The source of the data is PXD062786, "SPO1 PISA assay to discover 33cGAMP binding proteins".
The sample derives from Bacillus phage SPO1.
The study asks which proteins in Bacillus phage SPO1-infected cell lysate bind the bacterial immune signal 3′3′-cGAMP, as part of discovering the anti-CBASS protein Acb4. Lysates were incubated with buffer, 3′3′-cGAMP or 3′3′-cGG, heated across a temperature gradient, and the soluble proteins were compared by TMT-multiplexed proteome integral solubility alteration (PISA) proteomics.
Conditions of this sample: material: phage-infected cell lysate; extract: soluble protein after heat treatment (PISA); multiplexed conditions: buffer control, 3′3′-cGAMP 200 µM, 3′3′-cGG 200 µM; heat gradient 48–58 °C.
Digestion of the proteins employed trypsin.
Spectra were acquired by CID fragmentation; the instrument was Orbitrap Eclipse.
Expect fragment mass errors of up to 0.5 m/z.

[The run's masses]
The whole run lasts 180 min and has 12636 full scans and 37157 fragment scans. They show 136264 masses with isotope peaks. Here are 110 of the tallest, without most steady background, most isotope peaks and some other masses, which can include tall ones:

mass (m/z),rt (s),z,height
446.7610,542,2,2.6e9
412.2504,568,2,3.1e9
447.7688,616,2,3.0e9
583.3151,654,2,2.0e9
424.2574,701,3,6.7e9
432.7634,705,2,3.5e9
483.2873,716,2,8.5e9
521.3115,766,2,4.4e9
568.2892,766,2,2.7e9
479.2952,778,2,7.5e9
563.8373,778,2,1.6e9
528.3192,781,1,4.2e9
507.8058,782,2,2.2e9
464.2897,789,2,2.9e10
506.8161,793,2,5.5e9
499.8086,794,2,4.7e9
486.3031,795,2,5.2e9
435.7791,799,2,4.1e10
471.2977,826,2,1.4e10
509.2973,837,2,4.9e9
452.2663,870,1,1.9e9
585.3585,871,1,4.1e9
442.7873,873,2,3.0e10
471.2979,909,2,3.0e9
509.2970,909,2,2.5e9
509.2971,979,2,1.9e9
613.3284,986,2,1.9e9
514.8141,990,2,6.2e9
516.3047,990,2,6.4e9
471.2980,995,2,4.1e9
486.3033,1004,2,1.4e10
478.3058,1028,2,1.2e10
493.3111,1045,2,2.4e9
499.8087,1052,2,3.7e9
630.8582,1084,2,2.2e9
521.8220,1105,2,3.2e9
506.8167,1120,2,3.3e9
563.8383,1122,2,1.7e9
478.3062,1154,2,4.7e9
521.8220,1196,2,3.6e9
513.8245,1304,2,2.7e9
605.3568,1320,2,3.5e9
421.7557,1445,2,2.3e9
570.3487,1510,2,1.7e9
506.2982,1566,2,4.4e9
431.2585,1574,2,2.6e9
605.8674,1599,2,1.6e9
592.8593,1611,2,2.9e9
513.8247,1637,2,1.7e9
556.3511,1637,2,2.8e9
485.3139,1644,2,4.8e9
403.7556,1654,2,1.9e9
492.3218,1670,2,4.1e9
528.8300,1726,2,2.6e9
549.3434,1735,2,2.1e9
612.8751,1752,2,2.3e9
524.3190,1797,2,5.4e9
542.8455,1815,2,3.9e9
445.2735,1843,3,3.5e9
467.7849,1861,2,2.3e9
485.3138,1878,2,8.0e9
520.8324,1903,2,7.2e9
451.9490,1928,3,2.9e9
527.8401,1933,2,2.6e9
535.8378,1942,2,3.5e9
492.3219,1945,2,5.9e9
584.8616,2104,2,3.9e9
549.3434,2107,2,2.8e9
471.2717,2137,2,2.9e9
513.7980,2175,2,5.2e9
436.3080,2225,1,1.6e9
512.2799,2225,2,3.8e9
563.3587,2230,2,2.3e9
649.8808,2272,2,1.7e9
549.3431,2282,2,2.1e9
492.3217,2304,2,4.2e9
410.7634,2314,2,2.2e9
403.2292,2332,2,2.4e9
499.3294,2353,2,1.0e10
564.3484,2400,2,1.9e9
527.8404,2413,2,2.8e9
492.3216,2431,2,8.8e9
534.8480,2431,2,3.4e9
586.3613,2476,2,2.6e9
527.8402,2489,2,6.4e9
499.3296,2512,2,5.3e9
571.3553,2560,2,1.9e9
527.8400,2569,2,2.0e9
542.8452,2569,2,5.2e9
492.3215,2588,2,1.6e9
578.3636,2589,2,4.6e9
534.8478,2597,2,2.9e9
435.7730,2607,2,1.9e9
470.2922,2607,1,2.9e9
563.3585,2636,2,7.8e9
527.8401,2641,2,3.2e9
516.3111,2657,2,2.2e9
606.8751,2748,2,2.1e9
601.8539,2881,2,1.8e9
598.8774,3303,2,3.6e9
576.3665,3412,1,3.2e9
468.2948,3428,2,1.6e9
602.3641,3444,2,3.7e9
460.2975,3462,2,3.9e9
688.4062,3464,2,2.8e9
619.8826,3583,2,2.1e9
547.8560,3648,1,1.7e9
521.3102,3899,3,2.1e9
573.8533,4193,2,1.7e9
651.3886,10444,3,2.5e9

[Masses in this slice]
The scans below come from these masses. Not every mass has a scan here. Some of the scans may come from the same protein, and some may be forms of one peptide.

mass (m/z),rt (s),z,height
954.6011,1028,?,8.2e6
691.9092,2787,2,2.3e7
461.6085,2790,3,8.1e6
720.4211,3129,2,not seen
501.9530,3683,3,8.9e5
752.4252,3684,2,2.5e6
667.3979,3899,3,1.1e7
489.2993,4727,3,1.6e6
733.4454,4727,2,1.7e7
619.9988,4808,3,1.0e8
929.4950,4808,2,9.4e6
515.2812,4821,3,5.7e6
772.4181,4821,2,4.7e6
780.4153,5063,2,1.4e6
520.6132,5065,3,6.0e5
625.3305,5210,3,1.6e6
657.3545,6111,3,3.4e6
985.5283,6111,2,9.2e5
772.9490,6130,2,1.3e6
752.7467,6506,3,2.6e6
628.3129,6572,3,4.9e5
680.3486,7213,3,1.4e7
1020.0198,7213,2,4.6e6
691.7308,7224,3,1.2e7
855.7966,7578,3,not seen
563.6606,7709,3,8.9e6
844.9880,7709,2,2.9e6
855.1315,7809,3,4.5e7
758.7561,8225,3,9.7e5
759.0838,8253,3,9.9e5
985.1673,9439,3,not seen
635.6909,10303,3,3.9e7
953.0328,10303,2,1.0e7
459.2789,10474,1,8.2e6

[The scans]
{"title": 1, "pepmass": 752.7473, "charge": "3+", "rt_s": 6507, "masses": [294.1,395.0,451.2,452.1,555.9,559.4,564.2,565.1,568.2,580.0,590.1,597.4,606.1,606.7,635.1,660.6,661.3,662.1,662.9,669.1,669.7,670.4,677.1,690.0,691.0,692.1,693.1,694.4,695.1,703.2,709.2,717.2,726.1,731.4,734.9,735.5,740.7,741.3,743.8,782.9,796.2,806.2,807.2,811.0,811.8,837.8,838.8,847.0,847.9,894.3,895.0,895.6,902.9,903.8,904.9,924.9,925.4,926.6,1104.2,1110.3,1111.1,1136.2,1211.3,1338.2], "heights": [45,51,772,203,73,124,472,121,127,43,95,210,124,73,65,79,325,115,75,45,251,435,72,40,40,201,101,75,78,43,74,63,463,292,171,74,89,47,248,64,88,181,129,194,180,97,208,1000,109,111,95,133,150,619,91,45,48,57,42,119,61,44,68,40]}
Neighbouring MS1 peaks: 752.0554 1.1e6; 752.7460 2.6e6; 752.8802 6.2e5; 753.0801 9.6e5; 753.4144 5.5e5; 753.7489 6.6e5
Fragment assignments: 451.2 y1 +K[TMTpro], 564.2 y2 +L, 635.1 y3 +A, 692.1 y4 +G, 806.2 y5 +N, 590.1 b3 +[TMTpro]-TAL, 677.1 b4 +S, 568.2 b9++, 669.7 b11++ +SD, 726.1 b12++ +I, 782.9 b13++ +N, 811.0 b14++ +G, 847.0 b15++ +A, 903.8 b16++ +L, 559.4 b9-H2O++, 837.8 b15-H2O++, 894.3 b16-H2O++, 452.1 y1 M+1, 565.1 y2 M+1, 693.1 y4 M+1
Hits: {"[TMTpro]-TALSANDSASDINGALK[TMTpro]": "probable, 90%"}

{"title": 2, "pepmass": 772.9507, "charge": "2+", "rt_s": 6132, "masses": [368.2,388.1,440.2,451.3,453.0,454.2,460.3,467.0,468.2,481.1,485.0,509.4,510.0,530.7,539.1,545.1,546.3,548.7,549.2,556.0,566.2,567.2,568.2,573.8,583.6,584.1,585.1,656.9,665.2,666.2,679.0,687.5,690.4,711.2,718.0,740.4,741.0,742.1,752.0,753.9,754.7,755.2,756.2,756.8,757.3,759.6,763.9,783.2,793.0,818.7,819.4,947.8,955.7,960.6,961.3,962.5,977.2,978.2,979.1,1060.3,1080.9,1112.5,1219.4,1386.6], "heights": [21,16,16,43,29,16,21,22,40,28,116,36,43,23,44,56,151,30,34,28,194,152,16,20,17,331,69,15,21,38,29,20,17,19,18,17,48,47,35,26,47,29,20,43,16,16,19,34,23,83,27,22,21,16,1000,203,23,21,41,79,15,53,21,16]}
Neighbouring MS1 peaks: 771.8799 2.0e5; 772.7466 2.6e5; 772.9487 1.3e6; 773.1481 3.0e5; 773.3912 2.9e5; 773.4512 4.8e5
Fragment assignments: 451.3 y1 +K[TMTpro], 679.0 y3 +ID, 961.3 y6 +PAN, 481.1 y6++, 1060.3 y7 +V, 530.7 y7++, 666.2 y10++ +LSA, 485.0 b5, 584.1 b6 +V, 549.2 y2-NH3, 467.0 b5-H2O, 468.2 b5-NH3, 566.2 y2 or y8++, 585.1 b6 M+1, 962.5 y6 M+1
Hits: {"VNLSAVPANIDK[TMTpro]": "secure, 99%"}

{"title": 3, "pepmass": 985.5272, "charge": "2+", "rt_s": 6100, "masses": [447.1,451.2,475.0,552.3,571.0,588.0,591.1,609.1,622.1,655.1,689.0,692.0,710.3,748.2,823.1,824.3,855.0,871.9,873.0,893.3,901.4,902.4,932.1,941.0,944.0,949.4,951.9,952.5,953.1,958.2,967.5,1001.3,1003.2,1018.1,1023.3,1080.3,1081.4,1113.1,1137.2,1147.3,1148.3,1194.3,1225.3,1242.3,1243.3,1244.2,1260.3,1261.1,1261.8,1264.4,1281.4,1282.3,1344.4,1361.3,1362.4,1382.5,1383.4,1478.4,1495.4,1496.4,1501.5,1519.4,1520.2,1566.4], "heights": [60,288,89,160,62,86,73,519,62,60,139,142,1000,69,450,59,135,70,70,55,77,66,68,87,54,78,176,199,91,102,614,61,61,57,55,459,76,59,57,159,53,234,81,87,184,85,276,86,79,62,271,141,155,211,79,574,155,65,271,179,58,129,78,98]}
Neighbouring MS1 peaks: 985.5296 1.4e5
Fragment assignments: 451.2 y1 +K[TMTpro], 552.3 y2 +T, 609.1 y3 +G, 710.3 y4 +T, 823.1 y5 +I, 952.5 y6 +E, 1023.3 y7 +A, 1080.3 y8 +G, 1194.3 y9 +N, 1281.4 y10 +S, 1382.5 y11 +T, 1495.4 y12 +L, 855.0 y14++ +NV, 475.0 b4, 588.0 b5 +L, 689.0 b6 +T, 1018.1 b10, 1147.3 b11 +E, 1260.3 b12 +I, 1361.3 b13 +T, 1519.4 b15 +GT, 591.1 y3-H2O, 1264.4 y10-NH3, 1478.4 y12-NH3, 571.0 b5-NH3, 1001.3 b10-NH3, 1242.3 b12-H2O, 1243.3 b12-NH3, 1344.4 b13-NH3, 1501.5 b15-H2O, 447.1 a4, 692.0 y4-H2O or y11++, 824.3 y5 M+1, 1081.4 y8 M+1, 1148.3 b11 M+1, 1244.2 b12-NH3 M+1, 1282.3 y10 M+1, 1362.4 b13 M+1, 1383.4 y11 M+1, 1496.4 y12 M+1, 1520.2 b15 M+1
Hits: {"FNNVLTSNGAEITGTK[TMTpro]": "secure, 99%"}

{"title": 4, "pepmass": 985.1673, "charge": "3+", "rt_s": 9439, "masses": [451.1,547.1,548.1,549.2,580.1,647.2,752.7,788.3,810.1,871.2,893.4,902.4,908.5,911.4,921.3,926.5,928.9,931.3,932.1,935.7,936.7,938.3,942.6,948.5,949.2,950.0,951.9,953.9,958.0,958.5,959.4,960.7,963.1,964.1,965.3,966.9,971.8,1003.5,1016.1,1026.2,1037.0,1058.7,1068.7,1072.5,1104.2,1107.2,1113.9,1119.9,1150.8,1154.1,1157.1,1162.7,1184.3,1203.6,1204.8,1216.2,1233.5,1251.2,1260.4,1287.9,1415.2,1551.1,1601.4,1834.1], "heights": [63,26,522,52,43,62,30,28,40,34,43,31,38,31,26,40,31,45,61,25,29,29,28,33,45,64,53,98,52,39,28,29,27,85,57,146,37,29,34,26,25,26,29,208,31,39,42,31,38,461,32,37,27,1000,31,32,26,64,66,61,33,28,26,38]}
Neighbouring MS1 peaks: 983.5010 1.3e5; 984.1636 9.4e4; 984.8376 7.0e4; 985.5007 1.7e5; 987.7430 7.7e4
Fragment assignments: 451.1 y1 +K[TMTpro], 548.1 y2 +P, 1233.5 y8, 958.5 y14++, 547.1 b2 +[TMTpro]-NQ, 966.9 b14++, 1072.5 b16++ +VL, 1154.1 b17++ +Y, 1203.6 b18++ +V, 549.2 y2 M+1
Hits: {"[TMTpro]-NQQESM[Oxidation]FEGDYANPVLYVPK[TMTpro]": "probable, 90%"}

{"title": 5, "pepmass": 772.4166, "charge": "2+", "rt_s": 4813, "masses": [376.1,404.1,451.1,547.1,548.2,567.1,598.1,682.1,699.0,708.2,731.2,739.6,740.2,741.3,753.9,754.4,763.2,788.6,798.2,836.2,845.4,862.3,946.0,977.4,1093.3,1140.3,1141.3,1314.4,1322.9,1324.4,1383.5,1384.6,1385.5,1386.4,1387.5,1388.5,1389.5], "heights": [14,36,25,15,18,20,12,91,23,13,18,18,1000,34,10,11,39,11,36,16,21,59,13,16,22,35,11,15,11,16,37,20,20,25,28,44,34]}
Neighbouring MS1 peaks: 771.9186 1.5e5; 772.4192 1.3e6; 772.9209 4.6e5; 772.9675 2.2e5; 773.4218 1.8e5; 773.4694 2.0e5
Fragment assignments: 451.1 y1 +K[TMTpro], 699.0 y3 +TM[Oxidation], 862.3 y4 +Y, 1140.3 y6 +YD, 404.1 b1 +[TMTpro]-V, 567.1 b2 +Y, 682.1 b3 +D, 1093.3 b6 +YTM[Oxidation], 763.2 precursor-H2O++, 1141.3 y6 M+1
Hits: {"[TMTpro]-VYDYTM[Oxidation]K[TMTpro]": "secure, 99%"}

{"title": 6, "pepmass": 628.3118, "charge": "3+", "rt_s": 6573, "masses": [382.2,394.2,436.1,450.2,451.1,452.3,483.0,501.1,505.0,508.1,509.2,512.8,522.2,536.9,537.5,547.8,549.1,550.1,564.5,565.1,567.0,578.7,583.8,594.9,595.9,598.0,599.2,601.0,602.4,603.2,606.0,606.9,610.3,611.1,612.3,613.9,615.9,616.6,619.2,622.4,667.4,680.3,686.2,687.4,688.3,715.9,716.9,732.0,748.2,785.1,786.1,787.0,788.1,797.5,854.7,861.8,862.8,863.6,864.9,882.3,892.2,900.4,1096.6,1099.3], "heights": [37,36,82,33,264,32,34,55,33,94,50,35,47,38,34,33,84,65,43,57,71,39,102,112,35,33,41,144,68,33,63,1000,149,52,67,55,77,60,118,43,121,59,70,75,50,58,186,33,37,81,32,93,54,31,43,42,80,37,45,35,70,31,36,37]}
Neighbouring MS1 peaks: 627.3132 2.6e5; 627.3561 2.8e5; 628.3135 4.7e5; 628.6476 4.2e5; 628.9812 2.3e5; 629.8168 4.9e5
Fragment assignments: 436.1 y3 +FNR, 549.1 y4 +L, 686.2 y5 +H, 787.0 y6 +T, 900.4 y7 +I, 451.1 y7++, 508.1 y12+++, 667.4 b9++, 788.1 y6 M+1
Hits: {"[TMTpro]-GM[Oxidation]DEETITHLFNR": "favoured, 75%", "something unlisted": "outside chance, 25%"}

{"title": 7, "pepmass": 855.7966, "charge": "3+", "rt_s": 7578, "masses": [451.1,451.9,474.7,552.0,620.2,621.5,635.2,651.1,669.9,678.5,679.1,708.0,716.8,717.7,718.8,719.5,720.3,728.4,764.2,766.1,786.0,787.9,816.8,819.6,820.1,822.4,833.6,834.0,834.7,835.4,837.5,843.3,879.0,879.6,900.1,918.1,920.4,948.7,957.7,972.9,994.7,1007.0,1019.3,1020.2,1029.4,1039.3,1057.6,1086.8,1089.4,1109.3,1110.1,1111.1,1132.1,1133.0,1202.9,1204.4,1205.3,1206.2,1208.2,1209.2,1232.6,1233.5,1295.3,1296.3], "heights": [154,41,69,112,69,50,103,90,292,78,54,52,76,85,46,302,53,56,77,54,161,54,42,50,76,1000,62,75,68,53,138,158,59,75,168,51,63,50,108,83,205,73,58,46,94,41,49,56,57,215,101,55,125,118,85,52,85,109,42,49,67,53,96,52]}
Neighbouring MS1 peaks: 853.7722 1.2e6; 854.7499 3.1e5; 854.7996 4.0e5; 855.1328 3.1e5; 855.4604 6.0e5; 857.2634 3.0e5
Fragment assignments: 451.1 y1 +K[TMTpro], 552.0 y2 +T, 651.1 y3 +V, 766.1 y4 +D, 1109.3 y7 +N[Deamidated]DL, 1295.3 y9 +SV, 716.8 y10++ +H, 972.9 y16++, 620.2 b3 +[TMTpro]-EAD, 764.2 b5 +GS, 1019.3 b8 +IAA, 635.2 b10++ +LH, 786.0 b13++ +SVN[Deamidated], 843.3 b14++ +D, 900.1 b15++ +L, 957.7 b16++ +D, 1007.0 b17++ +V, 719.5 b12-H2O++, 1020.2 b8 M+1, 1110.1 y7 M+1, 1296.3 y9 M+1
Hits: {"[TMTpro]-EADGSIAALHSVN[Deamidated]DLDVTK[TMTpro] with an M+1 precursor": "probable, 90%"}

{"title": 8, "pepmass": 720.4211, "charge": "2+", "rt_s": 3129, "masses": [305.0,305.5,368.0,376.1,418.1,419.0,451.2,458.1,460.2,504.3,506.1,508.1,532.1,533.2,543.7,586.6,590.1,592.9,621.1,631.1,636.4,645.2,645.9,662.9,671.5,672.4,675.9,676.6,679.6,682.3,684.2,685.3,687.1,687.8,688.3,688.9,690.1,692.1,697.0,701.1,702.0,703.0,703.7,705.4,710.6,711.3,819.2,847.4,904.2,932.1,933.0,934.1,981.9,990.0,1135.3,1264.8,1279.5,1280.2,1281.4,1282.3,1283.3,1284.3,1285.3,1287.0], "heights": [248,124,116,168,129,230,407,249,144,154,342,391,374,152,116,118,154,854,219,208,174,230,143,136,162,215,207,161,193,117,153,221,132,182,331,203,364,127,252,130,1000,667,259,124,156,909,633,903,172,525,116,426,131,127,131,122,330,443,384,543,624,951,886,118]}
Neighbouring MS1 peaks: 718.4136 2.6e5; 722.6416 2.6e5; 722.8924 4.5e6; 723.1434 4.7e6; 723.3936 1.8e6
Fragment assignments: 451.2 y1 +K[TMTpro], 508.1 y2 +G, 621.1 y3 +I, 847.4 y5 +PE, 934.1 y6 +S, 506.1 b2 +[TMTpro]-SN, 592.9 b3 +S, 690.1 b4 +P, 819.2 b5 +E, 932.1 b6 +I, 711.3 precursor-H2O++, 933.0 b6 M+1
Hits: {"[TMTpro]-SNSPEIGK[TMTpro]": "secure, 98%"}

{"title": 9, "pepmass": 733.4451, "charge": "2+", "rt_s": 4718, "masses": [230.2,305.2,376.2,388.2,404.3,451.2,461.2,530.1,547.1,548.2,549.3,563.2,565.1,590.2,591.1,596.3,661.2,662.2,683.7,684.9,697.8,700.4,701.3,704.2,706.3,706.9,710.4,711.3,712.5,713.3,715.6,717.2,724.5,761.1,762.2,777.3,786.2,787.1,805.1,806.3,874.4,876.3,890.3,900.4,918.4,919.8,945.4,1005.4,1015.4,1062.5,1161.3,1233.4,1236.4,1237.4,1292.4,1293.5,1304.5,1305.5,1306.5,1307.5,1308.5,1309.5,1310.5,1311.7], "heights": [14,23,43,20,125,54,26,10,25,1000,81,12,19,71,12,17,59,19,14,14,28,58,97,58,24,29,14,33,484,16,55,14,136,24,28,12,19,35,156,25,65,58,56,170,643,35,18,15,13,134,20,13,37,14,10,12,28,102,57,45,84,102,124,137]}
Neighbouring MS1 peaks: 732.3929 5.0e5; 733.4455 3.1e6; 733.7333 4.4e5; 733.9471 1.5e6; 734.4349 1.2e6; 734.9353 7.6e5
Fragment assignments: 451.2 y1 +K[TMTpro], 548.2 y2 +P, 661.2 y3 +I, 762.2 y4 +T, 876.3 y5 +N, 1062.5 y7 +GE, 404.3 b1 +[TMTpro]-V, 461.2 b2 +G, 590.2 b3 +E, 704.2 b4 +N, 805.1 b5 +T, 918.4 b6 +I, 787.1 b5-H2O, 900.4 b6-H2O, 376.2 a1, 724.5 precursor-H2O++, 549.3 y2 M+1, 591.1 b3 M+1, 662.2 y3 M+1, 806.3 b5 M+1
Hits: {"[TMTpro]-VGENTIPK[TMTpro]": "secure, 99%"}

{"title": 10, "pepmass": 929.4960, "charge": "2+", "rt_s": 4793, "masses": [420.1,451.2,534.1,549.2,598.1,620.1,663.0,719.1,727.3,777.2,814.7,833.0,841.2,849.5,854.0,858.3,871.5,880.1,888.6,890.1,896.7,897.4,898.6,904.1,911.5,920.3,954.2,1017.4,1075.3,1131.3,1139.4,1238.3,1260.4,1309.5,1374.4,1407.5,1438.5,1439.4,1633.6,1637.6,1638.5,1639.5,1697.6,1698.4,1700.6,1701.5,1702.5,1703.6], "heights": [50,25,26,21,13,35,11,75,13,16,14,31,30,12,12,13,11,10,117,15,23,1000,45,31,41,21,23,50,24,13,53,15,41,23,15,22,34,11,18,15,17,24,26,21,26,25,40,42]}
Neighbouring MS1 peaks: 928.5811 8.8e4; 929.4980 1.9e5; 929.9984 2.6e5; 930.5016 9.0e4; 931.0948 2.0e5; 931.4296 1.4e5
Fragment assignments: 451.2 y1 +K[TMTpro], 841.2 y4 +NEM[Oxidation], 954.2 y5 +L, 1139.4 y7 +NA, 1309.5 y9 +AV, 1438.5 y10 +E, 420.1 b1 +[TMTpro]-D, 549.2 b2 +E, 620.1 b3 +A, 719.1 b4 +V, 904.1 b6 +NA, 1017.4 b7 +L, 1260.4 b9 +NE, 1407.5 b10 +M[Oxidation], 920.3 precursor-H2O++, 1439.4 y10 M+1
Hits: {"[TMTpro]-DEAVNALNEM[Oxidation]K[TMTpro]": "secure, 99%"}

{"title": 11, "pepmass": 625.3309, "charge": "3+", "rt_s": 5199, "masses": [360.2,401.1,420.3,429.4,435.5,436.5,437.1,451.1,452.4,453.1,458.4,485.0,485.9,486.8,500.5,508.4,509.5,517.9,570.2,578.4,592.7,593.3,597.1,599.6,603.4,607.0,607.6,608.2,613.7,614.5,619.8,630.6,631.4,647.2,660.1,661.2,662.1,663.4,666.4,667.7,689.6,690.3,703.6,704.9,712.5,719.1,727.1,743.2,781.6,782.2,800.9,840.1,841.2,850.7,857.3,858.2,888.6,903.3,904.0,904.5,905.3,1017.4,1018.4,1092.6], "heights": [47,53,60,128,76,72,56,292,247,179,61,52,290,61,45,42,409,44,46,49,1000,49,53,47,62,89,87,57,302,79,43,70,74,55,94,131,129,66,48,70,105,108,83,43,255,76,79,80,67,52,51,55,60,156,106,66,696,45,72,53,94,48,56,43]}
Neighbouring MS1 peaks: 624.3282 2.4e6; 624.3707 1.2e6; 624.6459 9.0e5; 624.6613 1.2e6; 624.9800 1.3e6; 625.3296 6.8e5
Compared with scan 10, this peptide measures about 15.99 Da heavier. The peaks in common include scan 10's b7 and y1. Shifted by that mass: that scan's y4 to 857.3.
Fragment assignments: 451.1 y1 +K[TMTpro], 743.2 y3 +EM[Dioxidation], 857.3 y4 +N, 429.4 y4++, 485.9 y5++ +L, 663.4 y9++, 1017.4 b7, 509.5 b7++, 712.5 b10++ +NEM[Dioxidation], 858.2 y4 M+1
Hits: {"[TMTpro]-DEAVNALNEM[Dioxidation]K[TMTpro]": "probable, 90%"}

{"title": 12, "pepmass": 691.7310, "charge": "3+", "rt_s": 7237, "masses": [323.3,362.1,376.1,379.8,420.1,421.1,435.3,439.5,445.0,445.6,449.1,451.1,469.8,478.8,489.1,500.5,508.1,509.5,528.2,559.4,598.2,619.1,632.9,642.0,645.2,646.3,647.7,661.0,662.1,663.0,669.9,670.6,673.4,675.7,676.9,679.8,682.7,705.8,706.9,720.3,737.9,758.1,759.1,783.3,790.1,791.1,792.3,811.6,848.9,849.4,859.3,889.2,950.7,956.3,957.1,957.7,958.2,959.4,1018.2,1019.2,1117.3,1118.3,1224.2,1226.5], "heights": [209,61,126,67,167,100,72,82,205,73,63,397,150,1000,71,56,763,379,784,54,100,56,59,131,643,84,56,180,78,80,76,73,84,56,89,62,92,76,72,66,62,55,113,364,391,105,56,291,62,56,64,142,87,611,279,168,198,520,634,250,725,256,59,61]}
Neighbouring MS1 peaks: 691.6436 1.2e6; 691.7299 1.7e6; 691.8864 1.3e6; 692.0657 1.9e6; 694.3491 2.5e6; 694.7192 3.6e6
Fragment assignments: 451.1 y1 +K[TMTpro], 508.1 y2 +G, 645.2 y3 +H, 323.3 y3++, 758.1 y4 +L, 859.3 y5 +T, 956.3 y6 +P, 478.8 y6++, 528.2 y7++ +V, 642.0 y9++ +VE, 849.4 y13++, 376.1 b1 +[TMTpro]-A, 489.1 b2 +L, 661.0 b4 +GD, 790.1 b5 +E, 889.2 b6 +V, 445.0 b6++, 1018.2 b7 +E, 509.5 b7++, 1117.3 b8 +V, 783.3 b12++, 811.6 b13++ +G, 500.5 b7-H2O++, 705.8 b11-H2O++, 646.3 y3 M+1, 662.1 b4 M+1, 791.1 b5 M+1, 1019.2 b7 M+1, 1118.3 b8 M+1
Hits: {"[TMTpro]-ALGDEVEVPTLHGK[TMTpro]": "secure, 99%"}

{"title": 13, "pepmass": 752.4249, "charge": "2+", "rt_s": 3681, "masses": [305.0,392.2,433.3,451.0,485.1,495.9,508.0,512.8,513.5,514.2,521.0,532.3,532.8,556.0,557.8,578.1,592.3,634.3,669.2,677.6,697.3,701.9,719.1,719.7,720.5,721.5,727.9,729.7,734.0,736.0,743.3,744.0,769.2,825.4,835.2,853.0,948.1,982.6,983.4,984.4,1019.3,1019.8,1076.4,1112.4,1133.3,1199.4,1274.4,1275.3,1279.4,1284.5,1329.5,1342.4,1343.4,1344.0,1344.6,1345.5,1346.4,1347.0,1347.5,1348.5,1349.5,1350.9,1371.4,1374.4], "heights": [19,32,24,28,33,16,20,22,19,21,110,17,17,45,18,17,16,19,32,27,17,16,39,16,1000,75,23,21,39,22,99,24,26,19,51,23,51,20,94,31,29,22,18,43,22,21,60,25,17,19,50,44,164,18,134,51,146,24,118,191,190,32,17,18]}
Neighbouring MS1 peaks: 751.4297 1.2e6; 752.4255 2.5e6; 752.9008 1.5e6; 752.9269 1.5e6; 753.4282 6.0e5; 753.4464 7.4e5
Fragment assignments: 485.1 y5, 556.0 y6 +A, 669.2 y7 +I, 983.4 y11, 1112.4 y12 +E, 392.2 b1 +[TMTpro]-S, 521.0 b2 +E, 736.0 b5 +GTG, 835.2 b6 +V, 1019.3 b8 +IA, 1133.3 b10 +GG, 1329.5 b12 +PV, 743.3 precursor-H2O++, 984.4 y11 M+1
Hits: {"[TMTpro]-SEGTGVIAGGPVR": "secure, 99%"}

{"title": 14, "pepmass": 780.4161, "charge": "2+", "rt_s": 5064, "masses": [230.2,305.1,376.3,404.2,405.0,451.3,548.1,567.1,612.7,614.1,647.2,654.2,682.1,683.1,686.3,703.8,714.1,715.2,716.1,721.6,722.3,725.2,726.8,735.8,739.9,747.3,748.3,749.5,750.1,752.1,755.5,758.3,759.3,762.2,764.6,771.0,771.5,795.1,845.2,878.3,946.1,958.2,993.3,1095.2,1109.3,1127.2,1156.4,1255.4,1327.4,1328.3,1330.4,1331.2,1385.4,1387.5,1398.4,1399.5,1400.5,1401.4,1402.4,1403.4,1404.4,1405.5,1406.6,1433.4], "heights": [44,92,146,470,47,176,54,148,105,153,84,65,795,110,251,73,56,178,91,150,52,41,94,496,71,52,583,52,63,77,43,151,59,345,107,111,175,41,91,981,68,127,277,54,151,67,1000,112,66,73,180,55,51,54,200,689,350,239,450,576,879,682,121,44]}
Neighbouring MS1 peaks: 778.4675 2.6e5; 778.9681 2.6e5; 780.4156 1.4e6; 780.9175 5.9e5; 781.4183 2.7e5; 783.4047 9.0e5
Relative to scan 5, this peptide measures about 16.00 Da heavier. Shared peaks include scan 5's b1, b2, b3 and y1. Moved by the same mass: scan 5's b6 to 1109.3, y3 to 715.2, y4 to 878.3, y6 to 1156.4.
Fragment assignments: 451.3 y1 +K[TMTpro], 614.1 y2 +M[Dioxidation], 715.2 y3 +T, 878.3 y4 +Y, 993.3 y5 +D, 1156.4 y6 +Y, 404.2 b1 +[TMTpro]-V, 567.1 b2 +Y, 682.1 b3 +D, 845.2 b4 +Y, 946.1 b5 +T, 1109.3 b6 +M[Dioxidation], 376.3 a1, 654.2 a3, 771.5 precursor-H2O++, 405.0 b1 M+1, 683.1 b3 M+1, 716.1 y3 M+1
Hits: {"[TMTpro]-VYDYTM[Dioxidation]K[TMTpro]": "probable, 90%"}

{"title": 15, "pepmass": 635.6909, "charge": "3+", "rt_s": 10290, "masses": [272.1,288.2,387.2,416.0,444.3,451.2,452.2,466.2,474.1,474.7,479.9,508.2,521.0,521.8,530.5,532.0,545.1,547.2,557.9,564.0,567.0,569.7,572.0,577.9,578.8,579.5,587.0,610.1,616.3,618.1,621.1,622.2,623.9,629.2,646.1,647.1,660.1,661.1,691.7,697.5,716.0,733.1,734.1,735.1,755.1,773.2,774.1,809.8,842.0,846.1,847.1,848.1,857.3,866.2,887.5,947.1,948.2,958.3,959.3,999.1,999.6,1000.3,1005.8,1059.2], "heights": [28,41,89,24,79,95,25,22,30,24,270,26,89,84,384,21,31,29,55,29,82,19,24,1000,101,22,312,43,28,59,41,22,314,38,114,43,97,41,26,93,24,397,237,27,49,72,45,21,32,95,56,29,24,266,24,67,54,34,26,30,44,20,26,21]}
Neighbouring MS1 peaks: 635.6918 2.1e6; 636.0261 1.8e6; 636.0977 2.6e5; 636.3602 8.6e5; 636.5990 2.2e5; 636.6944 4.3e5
Fragment assignments: 416.0 y3 +QLR, 646.1 y5 +DD, 733.1 y6 +S, 846.1 y7 +L, 947.1 y8 +T, 474.1 y8++, 567.0 y10++ +NA, 547.2 b2 +[TMTpro]-IE, 660.1 b3 +I, 773.2 b4 +L, 387.2 b4++, 958.3 b6 +NA, 479.9 b6++, 530.5 b7++ +T, 587.0 b8++ +L, 866.2 b13++, 521.0 b7-H2O++, 577.9 b8-H2O++, 647.1 y5 M+1, 661.1 b3 M+1, 734.1 y6 M+1, 774.1 b4 M+1, 847.1 y7 M+1, 959.3 b6 M+1
Hits: {"[TMTpro]-IEILNATLSDDQLR": "secure, 99%"}

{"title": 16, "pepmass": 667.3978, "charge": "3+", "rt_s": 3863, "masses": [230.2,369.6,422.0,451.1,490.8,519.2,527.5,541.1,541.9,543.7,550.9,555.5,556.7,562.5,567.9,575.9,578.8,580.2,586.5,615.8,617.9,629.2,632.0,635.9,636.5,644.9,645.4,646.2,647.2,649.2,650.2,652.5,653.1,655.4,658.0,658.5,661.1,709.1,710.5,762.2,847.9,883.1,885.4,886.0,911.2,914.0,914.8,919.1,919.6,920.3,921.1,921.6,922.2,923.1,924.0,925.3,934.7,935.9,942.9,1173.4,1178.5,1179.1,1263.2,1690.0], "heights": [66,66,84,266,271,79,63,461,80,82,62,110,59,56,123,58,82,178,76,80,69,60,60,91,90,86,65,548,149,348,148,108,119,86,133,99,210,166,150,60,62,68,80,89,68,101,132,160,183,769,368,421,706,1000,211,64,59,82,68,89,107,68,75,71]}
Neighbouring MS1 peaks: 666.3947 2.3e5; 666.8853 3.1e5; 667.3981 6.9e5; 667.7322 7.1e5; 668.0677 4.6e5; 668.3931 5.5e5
Fragment assignments: 451.1 y1 +K[TMTpro], 580.2 y2 +E, 709.1 y3 +E, 919.1 y5 +PI, 632.0 y9++, 490.8 b4++, 541.1 b5++ +T, 1178.5 b6 +P, 646.2 b7++ +I, 710.5 b8++ +E
Hits: {"[TMTpro]-K[TMTpro]GGETPIEEK[TMTpro]": "secure, 99%"}

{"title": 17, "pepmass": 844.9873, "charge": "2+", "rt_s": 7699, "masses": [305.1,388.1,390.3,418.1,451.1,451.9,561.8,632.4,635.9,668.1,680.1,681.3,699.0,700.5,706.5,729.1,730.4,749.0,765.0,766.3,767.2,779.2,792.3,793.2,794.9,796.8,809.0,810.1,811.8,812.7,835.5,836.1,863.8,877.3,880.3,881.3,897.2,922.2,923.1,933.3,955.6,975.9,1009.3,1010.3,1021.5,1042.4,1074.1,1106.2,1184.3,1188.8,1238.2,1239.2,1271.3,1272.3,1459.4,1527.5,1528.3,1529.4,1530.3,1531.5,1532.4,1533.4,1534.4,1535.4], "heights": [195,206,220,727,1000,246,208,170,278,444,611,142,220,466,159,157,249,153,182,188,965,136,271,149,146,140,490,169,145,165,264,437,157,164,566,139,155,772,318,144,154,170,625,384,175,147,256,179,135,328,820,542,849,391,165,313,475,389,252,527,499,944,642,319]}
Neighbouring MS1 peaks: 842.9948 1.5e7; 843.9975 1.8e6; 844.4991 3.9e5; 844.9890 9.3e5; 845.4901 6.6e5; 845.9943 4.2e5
Fragment assignments: 451.1 y1 +K[TMTpro], 680.1 y3 +ND, 809.0 y4 +E, 922.2 y5 +L, 1184.3 y7 +YV, 1271.3 y8 +S, 418.1 b1 +[TMTpro]-I, 668.1 b3 +SY, 767.2 b4 +V, 880.3 b5 +L, 1009.3 b6 +E, 836.1 precursor-H2O++, 681.3 y3 M+1, 810.1 y4 M+1, 881.3 b5 M+1, 923.1 y5 M+1, 1010.3 b6 M+1, 1272.3 y8 M+1
Hits: {"[TMTpro]-ISYVLENDK[TMTpro]": "secure, 99%"}

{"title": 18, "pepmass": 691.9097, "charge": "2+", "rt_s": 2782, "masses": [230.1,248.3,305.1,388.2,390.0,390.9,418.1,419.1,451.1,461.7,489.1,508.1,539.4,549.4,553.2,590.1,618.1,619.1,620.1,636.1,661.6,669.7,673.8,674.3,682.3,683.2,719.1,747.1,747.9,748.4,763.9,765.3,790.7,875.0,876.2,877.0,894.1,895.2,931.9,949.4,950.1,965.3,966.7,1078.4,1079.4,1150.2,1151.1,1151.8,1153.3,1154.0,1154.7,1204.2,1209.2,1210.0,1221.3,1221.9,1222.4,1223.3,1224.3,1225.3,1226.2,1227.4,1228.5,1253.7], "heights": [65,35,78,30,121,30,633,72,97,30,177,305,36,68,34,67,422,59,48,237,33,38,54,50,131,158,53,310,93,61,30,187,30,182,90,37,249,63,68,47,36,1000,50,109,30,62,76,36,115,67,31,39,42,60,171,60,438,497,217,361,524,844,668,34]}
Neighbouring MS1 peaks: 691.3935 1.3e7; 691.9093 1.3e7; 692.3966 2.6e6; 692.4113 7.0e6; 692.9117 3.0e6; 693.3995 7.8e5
Fragment assignments: 451.1 y1 +K[TMTpro], 508.1 y2 +G, 636.1 y3 +Q, 765.3 y4 +E, 894.1 y5 +E, 965.3 y6 +A, 418.1 b1 +[TMTpro]-I, 489.1 b2 +A, 618.1 b3 +E, 747.1 b4 +E, 875.0 b5 +Q, 390.0 a1, 590.1 a3, 419.1 b1 M+1, 747.9 b4 M+1, 895.2 y5 M+1
Hits: {"[TMTpro]-IAEEQGK[TMTpro]": "secure, 99%"}

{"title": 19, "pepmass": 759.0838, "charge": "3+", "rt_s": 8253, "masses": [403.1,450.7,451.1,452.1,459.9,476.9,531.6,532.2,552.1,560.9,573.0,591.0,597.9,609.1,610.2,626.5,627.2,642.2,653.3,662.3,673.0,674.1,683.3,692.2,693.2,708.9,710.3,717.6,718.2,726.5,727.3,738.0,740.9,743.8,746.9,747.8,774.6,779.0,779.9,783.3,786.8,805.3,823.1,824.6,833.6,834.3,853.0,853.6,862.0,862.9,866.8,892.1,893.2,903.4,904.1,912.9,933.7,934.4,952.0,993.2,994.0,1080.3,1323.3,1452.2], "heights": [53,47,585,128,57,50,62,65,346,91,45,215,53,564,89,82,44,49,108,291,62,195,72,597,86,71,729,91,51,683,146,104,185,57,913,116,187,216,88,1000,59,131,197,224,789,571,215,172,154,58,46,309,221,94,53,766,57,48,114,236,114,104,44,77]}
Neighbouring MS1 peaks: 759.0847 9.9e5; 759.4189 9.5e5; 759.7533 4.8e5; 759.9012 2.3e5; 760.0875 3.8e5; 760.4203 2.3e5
Compared with scan 3, this peptide measures about 305.19 Da heavier. Recurring here: scan 3's y1, y2, y3, y4 and y5. Shifted by that mass: that scan's b10 to 1323.3.
Fragment assignments: 451.1 y1 +K[TMTpro], 552.1 y2 +T, 609.1 y3 +G, 710.3 y4 +T, 823.1 y5 +I, 692.2 y11++, 779.0 b4, 892.1 b5 +L, 993.2 b6 +T, 626.5 b9++ +SN[Deamidated]G, 1323.3 b10 +A, 662.3 b10++, 726.5 b11++ +E, 783.3 b12++ +I, 833.6 b13++ +T, 862.0 b14++ +G, 912.9 b15++ +T, 591.0 y3-H2O, 805.3 y5-H2O, 934.4 y6-H2O, 683.3 y11-H2O++, 903.4 y15-H2O++, 653.3 b10-H2O++, 717.6 b11-H2O++, 824.6 b13-H2O++, 1080.3 b7 or y8, 610.2 y3 M+1, 779.9 b4 M+1, 893.2 b5 M+1, 994.0 b6 M+1
Hits: {"[TMTpro]-FNNVLTSN[Deamidated]GAEITGTK[TMTpro]": "favoured, 80%", "something unlisted": "outside chance, 20%"}

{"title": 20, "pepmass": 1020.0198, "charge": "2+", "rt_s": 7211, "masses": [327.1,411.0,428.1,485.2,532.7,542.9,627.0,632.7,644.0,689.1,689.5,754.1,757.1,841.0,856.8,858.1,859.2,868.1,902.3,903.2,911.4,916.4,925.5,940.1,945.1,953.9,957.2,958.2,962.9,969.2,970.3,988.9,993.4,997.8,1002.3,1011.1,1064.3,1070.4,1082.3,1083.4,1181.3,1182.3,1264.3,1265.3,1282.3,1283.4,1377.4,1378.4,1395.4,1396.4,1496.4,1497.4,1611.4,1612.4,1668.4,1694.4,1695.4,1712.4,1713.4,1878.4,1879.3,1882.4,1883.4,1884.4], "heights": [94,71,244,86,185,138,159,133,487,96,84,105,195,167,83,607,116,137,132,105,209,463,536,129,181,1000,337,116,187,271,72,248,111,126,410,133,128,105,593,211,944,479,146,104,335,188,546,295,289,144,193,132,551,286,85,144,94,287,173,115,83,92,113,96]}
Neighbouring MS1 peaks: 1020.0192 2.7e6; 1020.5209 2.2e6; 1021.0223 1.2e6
Fragment assignments: 327.1 y3 +HGN, 542.9 y5 +DT, 644.0 y6 +T, 757.1 y7 +I, 858.1 y8 +T, 957.2 y9 +V, 1070.4 y10 +I, 754.1 b4, 868.1 b5 +N, 969.2 b6 +T, 1082.3 b7 +I, 1181.3 b8 +V, 1282.3 b9 +T, 1395.4 b10 +I, 1496.4 b11 +T, 1611.4 b12 +D, 1712.4 b13 +T, 925.5 b14++ +H, 953.9 b15++ +G, 411.0 y4-NH3, 627.0 y6-NH3, 841.0 y8-NH3, 940.1 y9-NH3, 1064.3 b7-H2O, 1264.3 b9-H2O, 1377.4 b10-H2O, 859.2 y8 M+1, 958.2 y9 M+1, 970.3 b6 M+1, 1083.4 b7 M+1, 1182.3 b8 M+1, 1283.4 b9 M+1, 1396.4 b10 M+1, 1497.4 b11 M+1, 1612.4 b12 M+1, 1713.4 b13 M+1
Hits: {"[TMTpro]-STFNNTIVTITDTHGN": "secure, 99%"}

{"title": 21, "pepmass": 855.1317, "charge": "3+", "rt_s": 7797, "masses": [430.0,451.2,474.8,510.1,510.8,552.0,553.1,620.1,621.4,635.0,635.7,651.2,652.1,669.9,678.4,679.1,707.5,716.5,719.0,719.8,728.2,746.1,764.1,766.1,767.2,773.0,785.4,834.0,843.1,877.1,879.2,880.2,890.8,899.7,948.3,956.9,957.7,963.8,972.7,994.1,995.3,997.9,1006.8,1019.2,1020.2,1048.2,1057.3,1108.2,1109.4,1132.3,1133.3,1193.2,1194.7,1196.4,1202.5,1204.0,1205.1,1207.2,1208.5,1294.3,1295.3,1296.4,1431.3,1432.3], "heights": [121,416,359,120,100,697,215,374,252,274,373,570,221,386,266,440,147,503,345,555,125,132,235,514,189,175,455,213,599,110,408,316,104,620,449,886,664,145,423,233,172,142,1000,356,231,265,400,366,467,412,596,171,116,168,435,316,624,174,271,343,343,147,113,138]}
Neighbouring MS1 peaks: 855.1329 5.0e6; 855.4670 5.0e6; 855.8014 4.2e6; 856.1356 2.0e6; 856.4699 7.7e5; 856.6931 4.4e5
Fragment assignments: 451.2 y1 +K[TMTpro], 552.0 y2 +T, 651.2 y3 +V, 766.1 y4 +D, 879.2 y5 +L, 994.1 y6 +D, 1108.2 y7 +N, 1207.2 y8 +V, 1294.3 y9 +S, 1431.3 y10 +H, 716.5 y10++, 773.0 y11++ +L, 972.7 y16++, 620.1 b3 +[TMTpro]-EAD, 764.1 b5 +GS, 877.1 b6 +I, 948.3 b7 +A, 1019.2 b8 +A, 1132.3 b9 +L, 635.7 b10++ +H, 679.1 b11++ +S, 728.2 b12++ +V, 785.4 b13++ +N, 843.1 b14++ +D, 899.7 b15++ +L, 956.9 b16++ +D, 1006.8 b17++ +V, 1057.3 b18++ +T, 746.1 b5-H2O, 553.1 y2 M+1, 652.1 y3 M+1, 767.2 y4 M+1, 995.3 y6 M+1, 1020.2 b8 M+1, 1295.3 y9 M+1
Hits: {"[TMTpro]-EADGSIAALHSVNDLDVTK[TMTpro]": "secure, 99%"}

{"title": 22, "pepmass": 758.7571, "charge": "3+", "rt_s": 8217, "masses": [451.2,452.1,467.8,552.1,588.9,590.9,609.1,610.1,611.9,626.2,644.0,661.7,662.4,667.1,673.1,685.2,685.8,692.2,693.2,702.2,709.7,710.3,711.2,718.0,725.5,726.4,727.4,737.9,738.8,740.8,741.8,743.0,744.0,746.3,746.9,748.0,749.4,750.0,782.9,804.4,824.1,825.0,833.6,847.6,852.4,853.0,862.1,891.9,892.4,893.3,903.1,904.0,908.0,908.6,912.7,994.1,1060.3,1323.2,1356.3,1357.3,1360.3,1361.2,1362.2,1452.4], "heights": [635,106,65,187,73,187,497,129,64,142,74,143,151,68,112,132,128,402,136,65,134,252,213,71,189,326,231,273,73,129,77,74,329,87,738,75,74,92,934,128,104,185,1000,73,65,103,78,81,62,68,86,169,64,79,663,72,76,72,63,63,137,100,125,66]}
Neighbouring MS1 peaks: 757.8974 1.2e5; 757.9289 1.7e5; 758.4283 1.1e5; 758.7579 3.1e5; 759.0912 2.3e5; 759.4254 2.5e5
Relative to scan 3, this peptide measures about 304.21 Da heavier. Shared peaks include scan 3's y1, y2, y3 and y4. Moved by the same mass: scan 3's b5 to 892.4.
Fragment assignments: 451.2 y1 +K[TMTpro], 552.1 y2 +T, 609.1 y3 +G, 710.3 y4 +T, 692.2 y11++, 892.4 b5, 626.2 b9++, 661.7 b10++ +A, 726.4 b11++ +E, 782.9 b12++ +I, 833.6 b13++ +T, 862.1 b14++ +G, 912.7 b15++ +T, 853.0 b14-H2O++, 610.1 y3 M+1
Hits: {"[TMTpro]-FNNVLTSNGAEITGTK[TMTpro]": "probable, 90%"}

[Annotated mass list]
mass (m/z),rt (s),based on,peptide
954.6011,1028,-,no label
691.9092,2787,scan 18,[TMTpro]-IAEEQGK[TMTpro]
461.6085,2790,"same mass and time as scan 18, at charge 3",[TMTpro]-IAEEQGK[TMTpro]
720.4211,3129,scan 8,[TMTpro]-SNSPEIGK[TMTpro]
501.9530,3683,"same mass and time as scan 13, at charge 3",[TMTpro]-SEGTGVIAGGPVR
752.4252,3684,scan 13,[TMTpro]-SEGTGVIAGGPVR
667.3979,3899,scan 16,[TMTpro]-K[TMTpro]GGETPIEEK[TMTpro]
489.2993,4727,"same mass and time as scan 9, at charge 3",[TMTpro]-VGENTIPK[TMTpro]
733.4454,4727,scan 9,[TMTpro]-VGENTIPK[TMTpro]
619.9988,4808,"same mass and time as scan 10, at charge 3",[TMTpro]-DEAVNALNEM[Oxidation]K[TMTpro]
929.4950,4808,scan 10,[TMTpro]-DEAVNALNEM[Oxidation]K[TMTpro]
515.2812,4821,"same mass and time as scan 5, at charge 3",[TMTpro]-VYDYTM[Oxidation]K[TMTpro]
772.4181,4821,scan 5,[TMTpro]-VYDYTM[Oxidation]K[TMTpro]
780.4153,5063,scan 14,[TMTpro]-VYDYTM[Dioxidation]K[TMTpro]
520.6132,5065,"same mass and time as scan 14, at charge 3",[TMTpro]-VYDYTM[Dioxidation]K[TMTpro]
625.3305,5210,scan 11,[TMTpro]-DEAVNALNEM[Dioxidation]K[TMTpro]
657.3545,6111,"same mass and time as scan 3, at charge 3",FNNVLTSNGAEITGTK[TMTpro]
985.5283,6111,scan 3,FNNVLTSNGAEITGTK[TMTpro]
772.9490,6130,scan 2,VNLSAVPANIDK[TMTpro]
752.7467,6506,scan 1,[TMTpro]-TALSANDSASDINGALK[TMTpro]
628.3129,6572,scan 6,[TMTpro]-GM[Oxidation]DEETITHLFNR (uncertain)
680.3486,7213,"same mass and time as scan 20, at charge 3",[TMTpro]-STFNNTIVTITDTHGN
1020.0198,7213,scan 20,[TMTpro]-STFNNTIVTITDTHGN
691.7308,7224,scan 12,[TMTpro]-ALGDEVEVPTLHGK[TMTpro]
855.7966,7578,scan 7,[TMTpro]-EADGSIAALHSVN[Deamidated]DLDVTK[TMTpro] with an M+1 precursor
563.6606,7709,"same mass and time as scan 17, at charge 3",[TMTpro]-ISYVLENDK[TMTpro]
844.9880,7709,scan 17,[TMTpro]-ISYVLENDK[TMTpro]
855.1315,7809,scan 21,[TMTpro]-EADGSIAALHSVNDLDVTK[TMTpro]
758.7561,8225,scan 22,[TMTpro]-FNNVLTSNGAEITGTK[TMTpro]
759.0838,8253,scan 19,[TMTpro]-FNNVLTSN[Deamidated]GAEITGTK[TMTpro] (uncertain)
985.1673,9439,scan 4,[TMTpro]-NQQESM[Oxidation]FEGDYANPVLYVPK[TMTpro]
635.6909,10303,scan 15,[TMTpro]-IEILNATLSDDQLR
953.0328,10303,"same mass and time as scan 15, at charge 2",[TMTpro]-IEILNATLSDDQLR
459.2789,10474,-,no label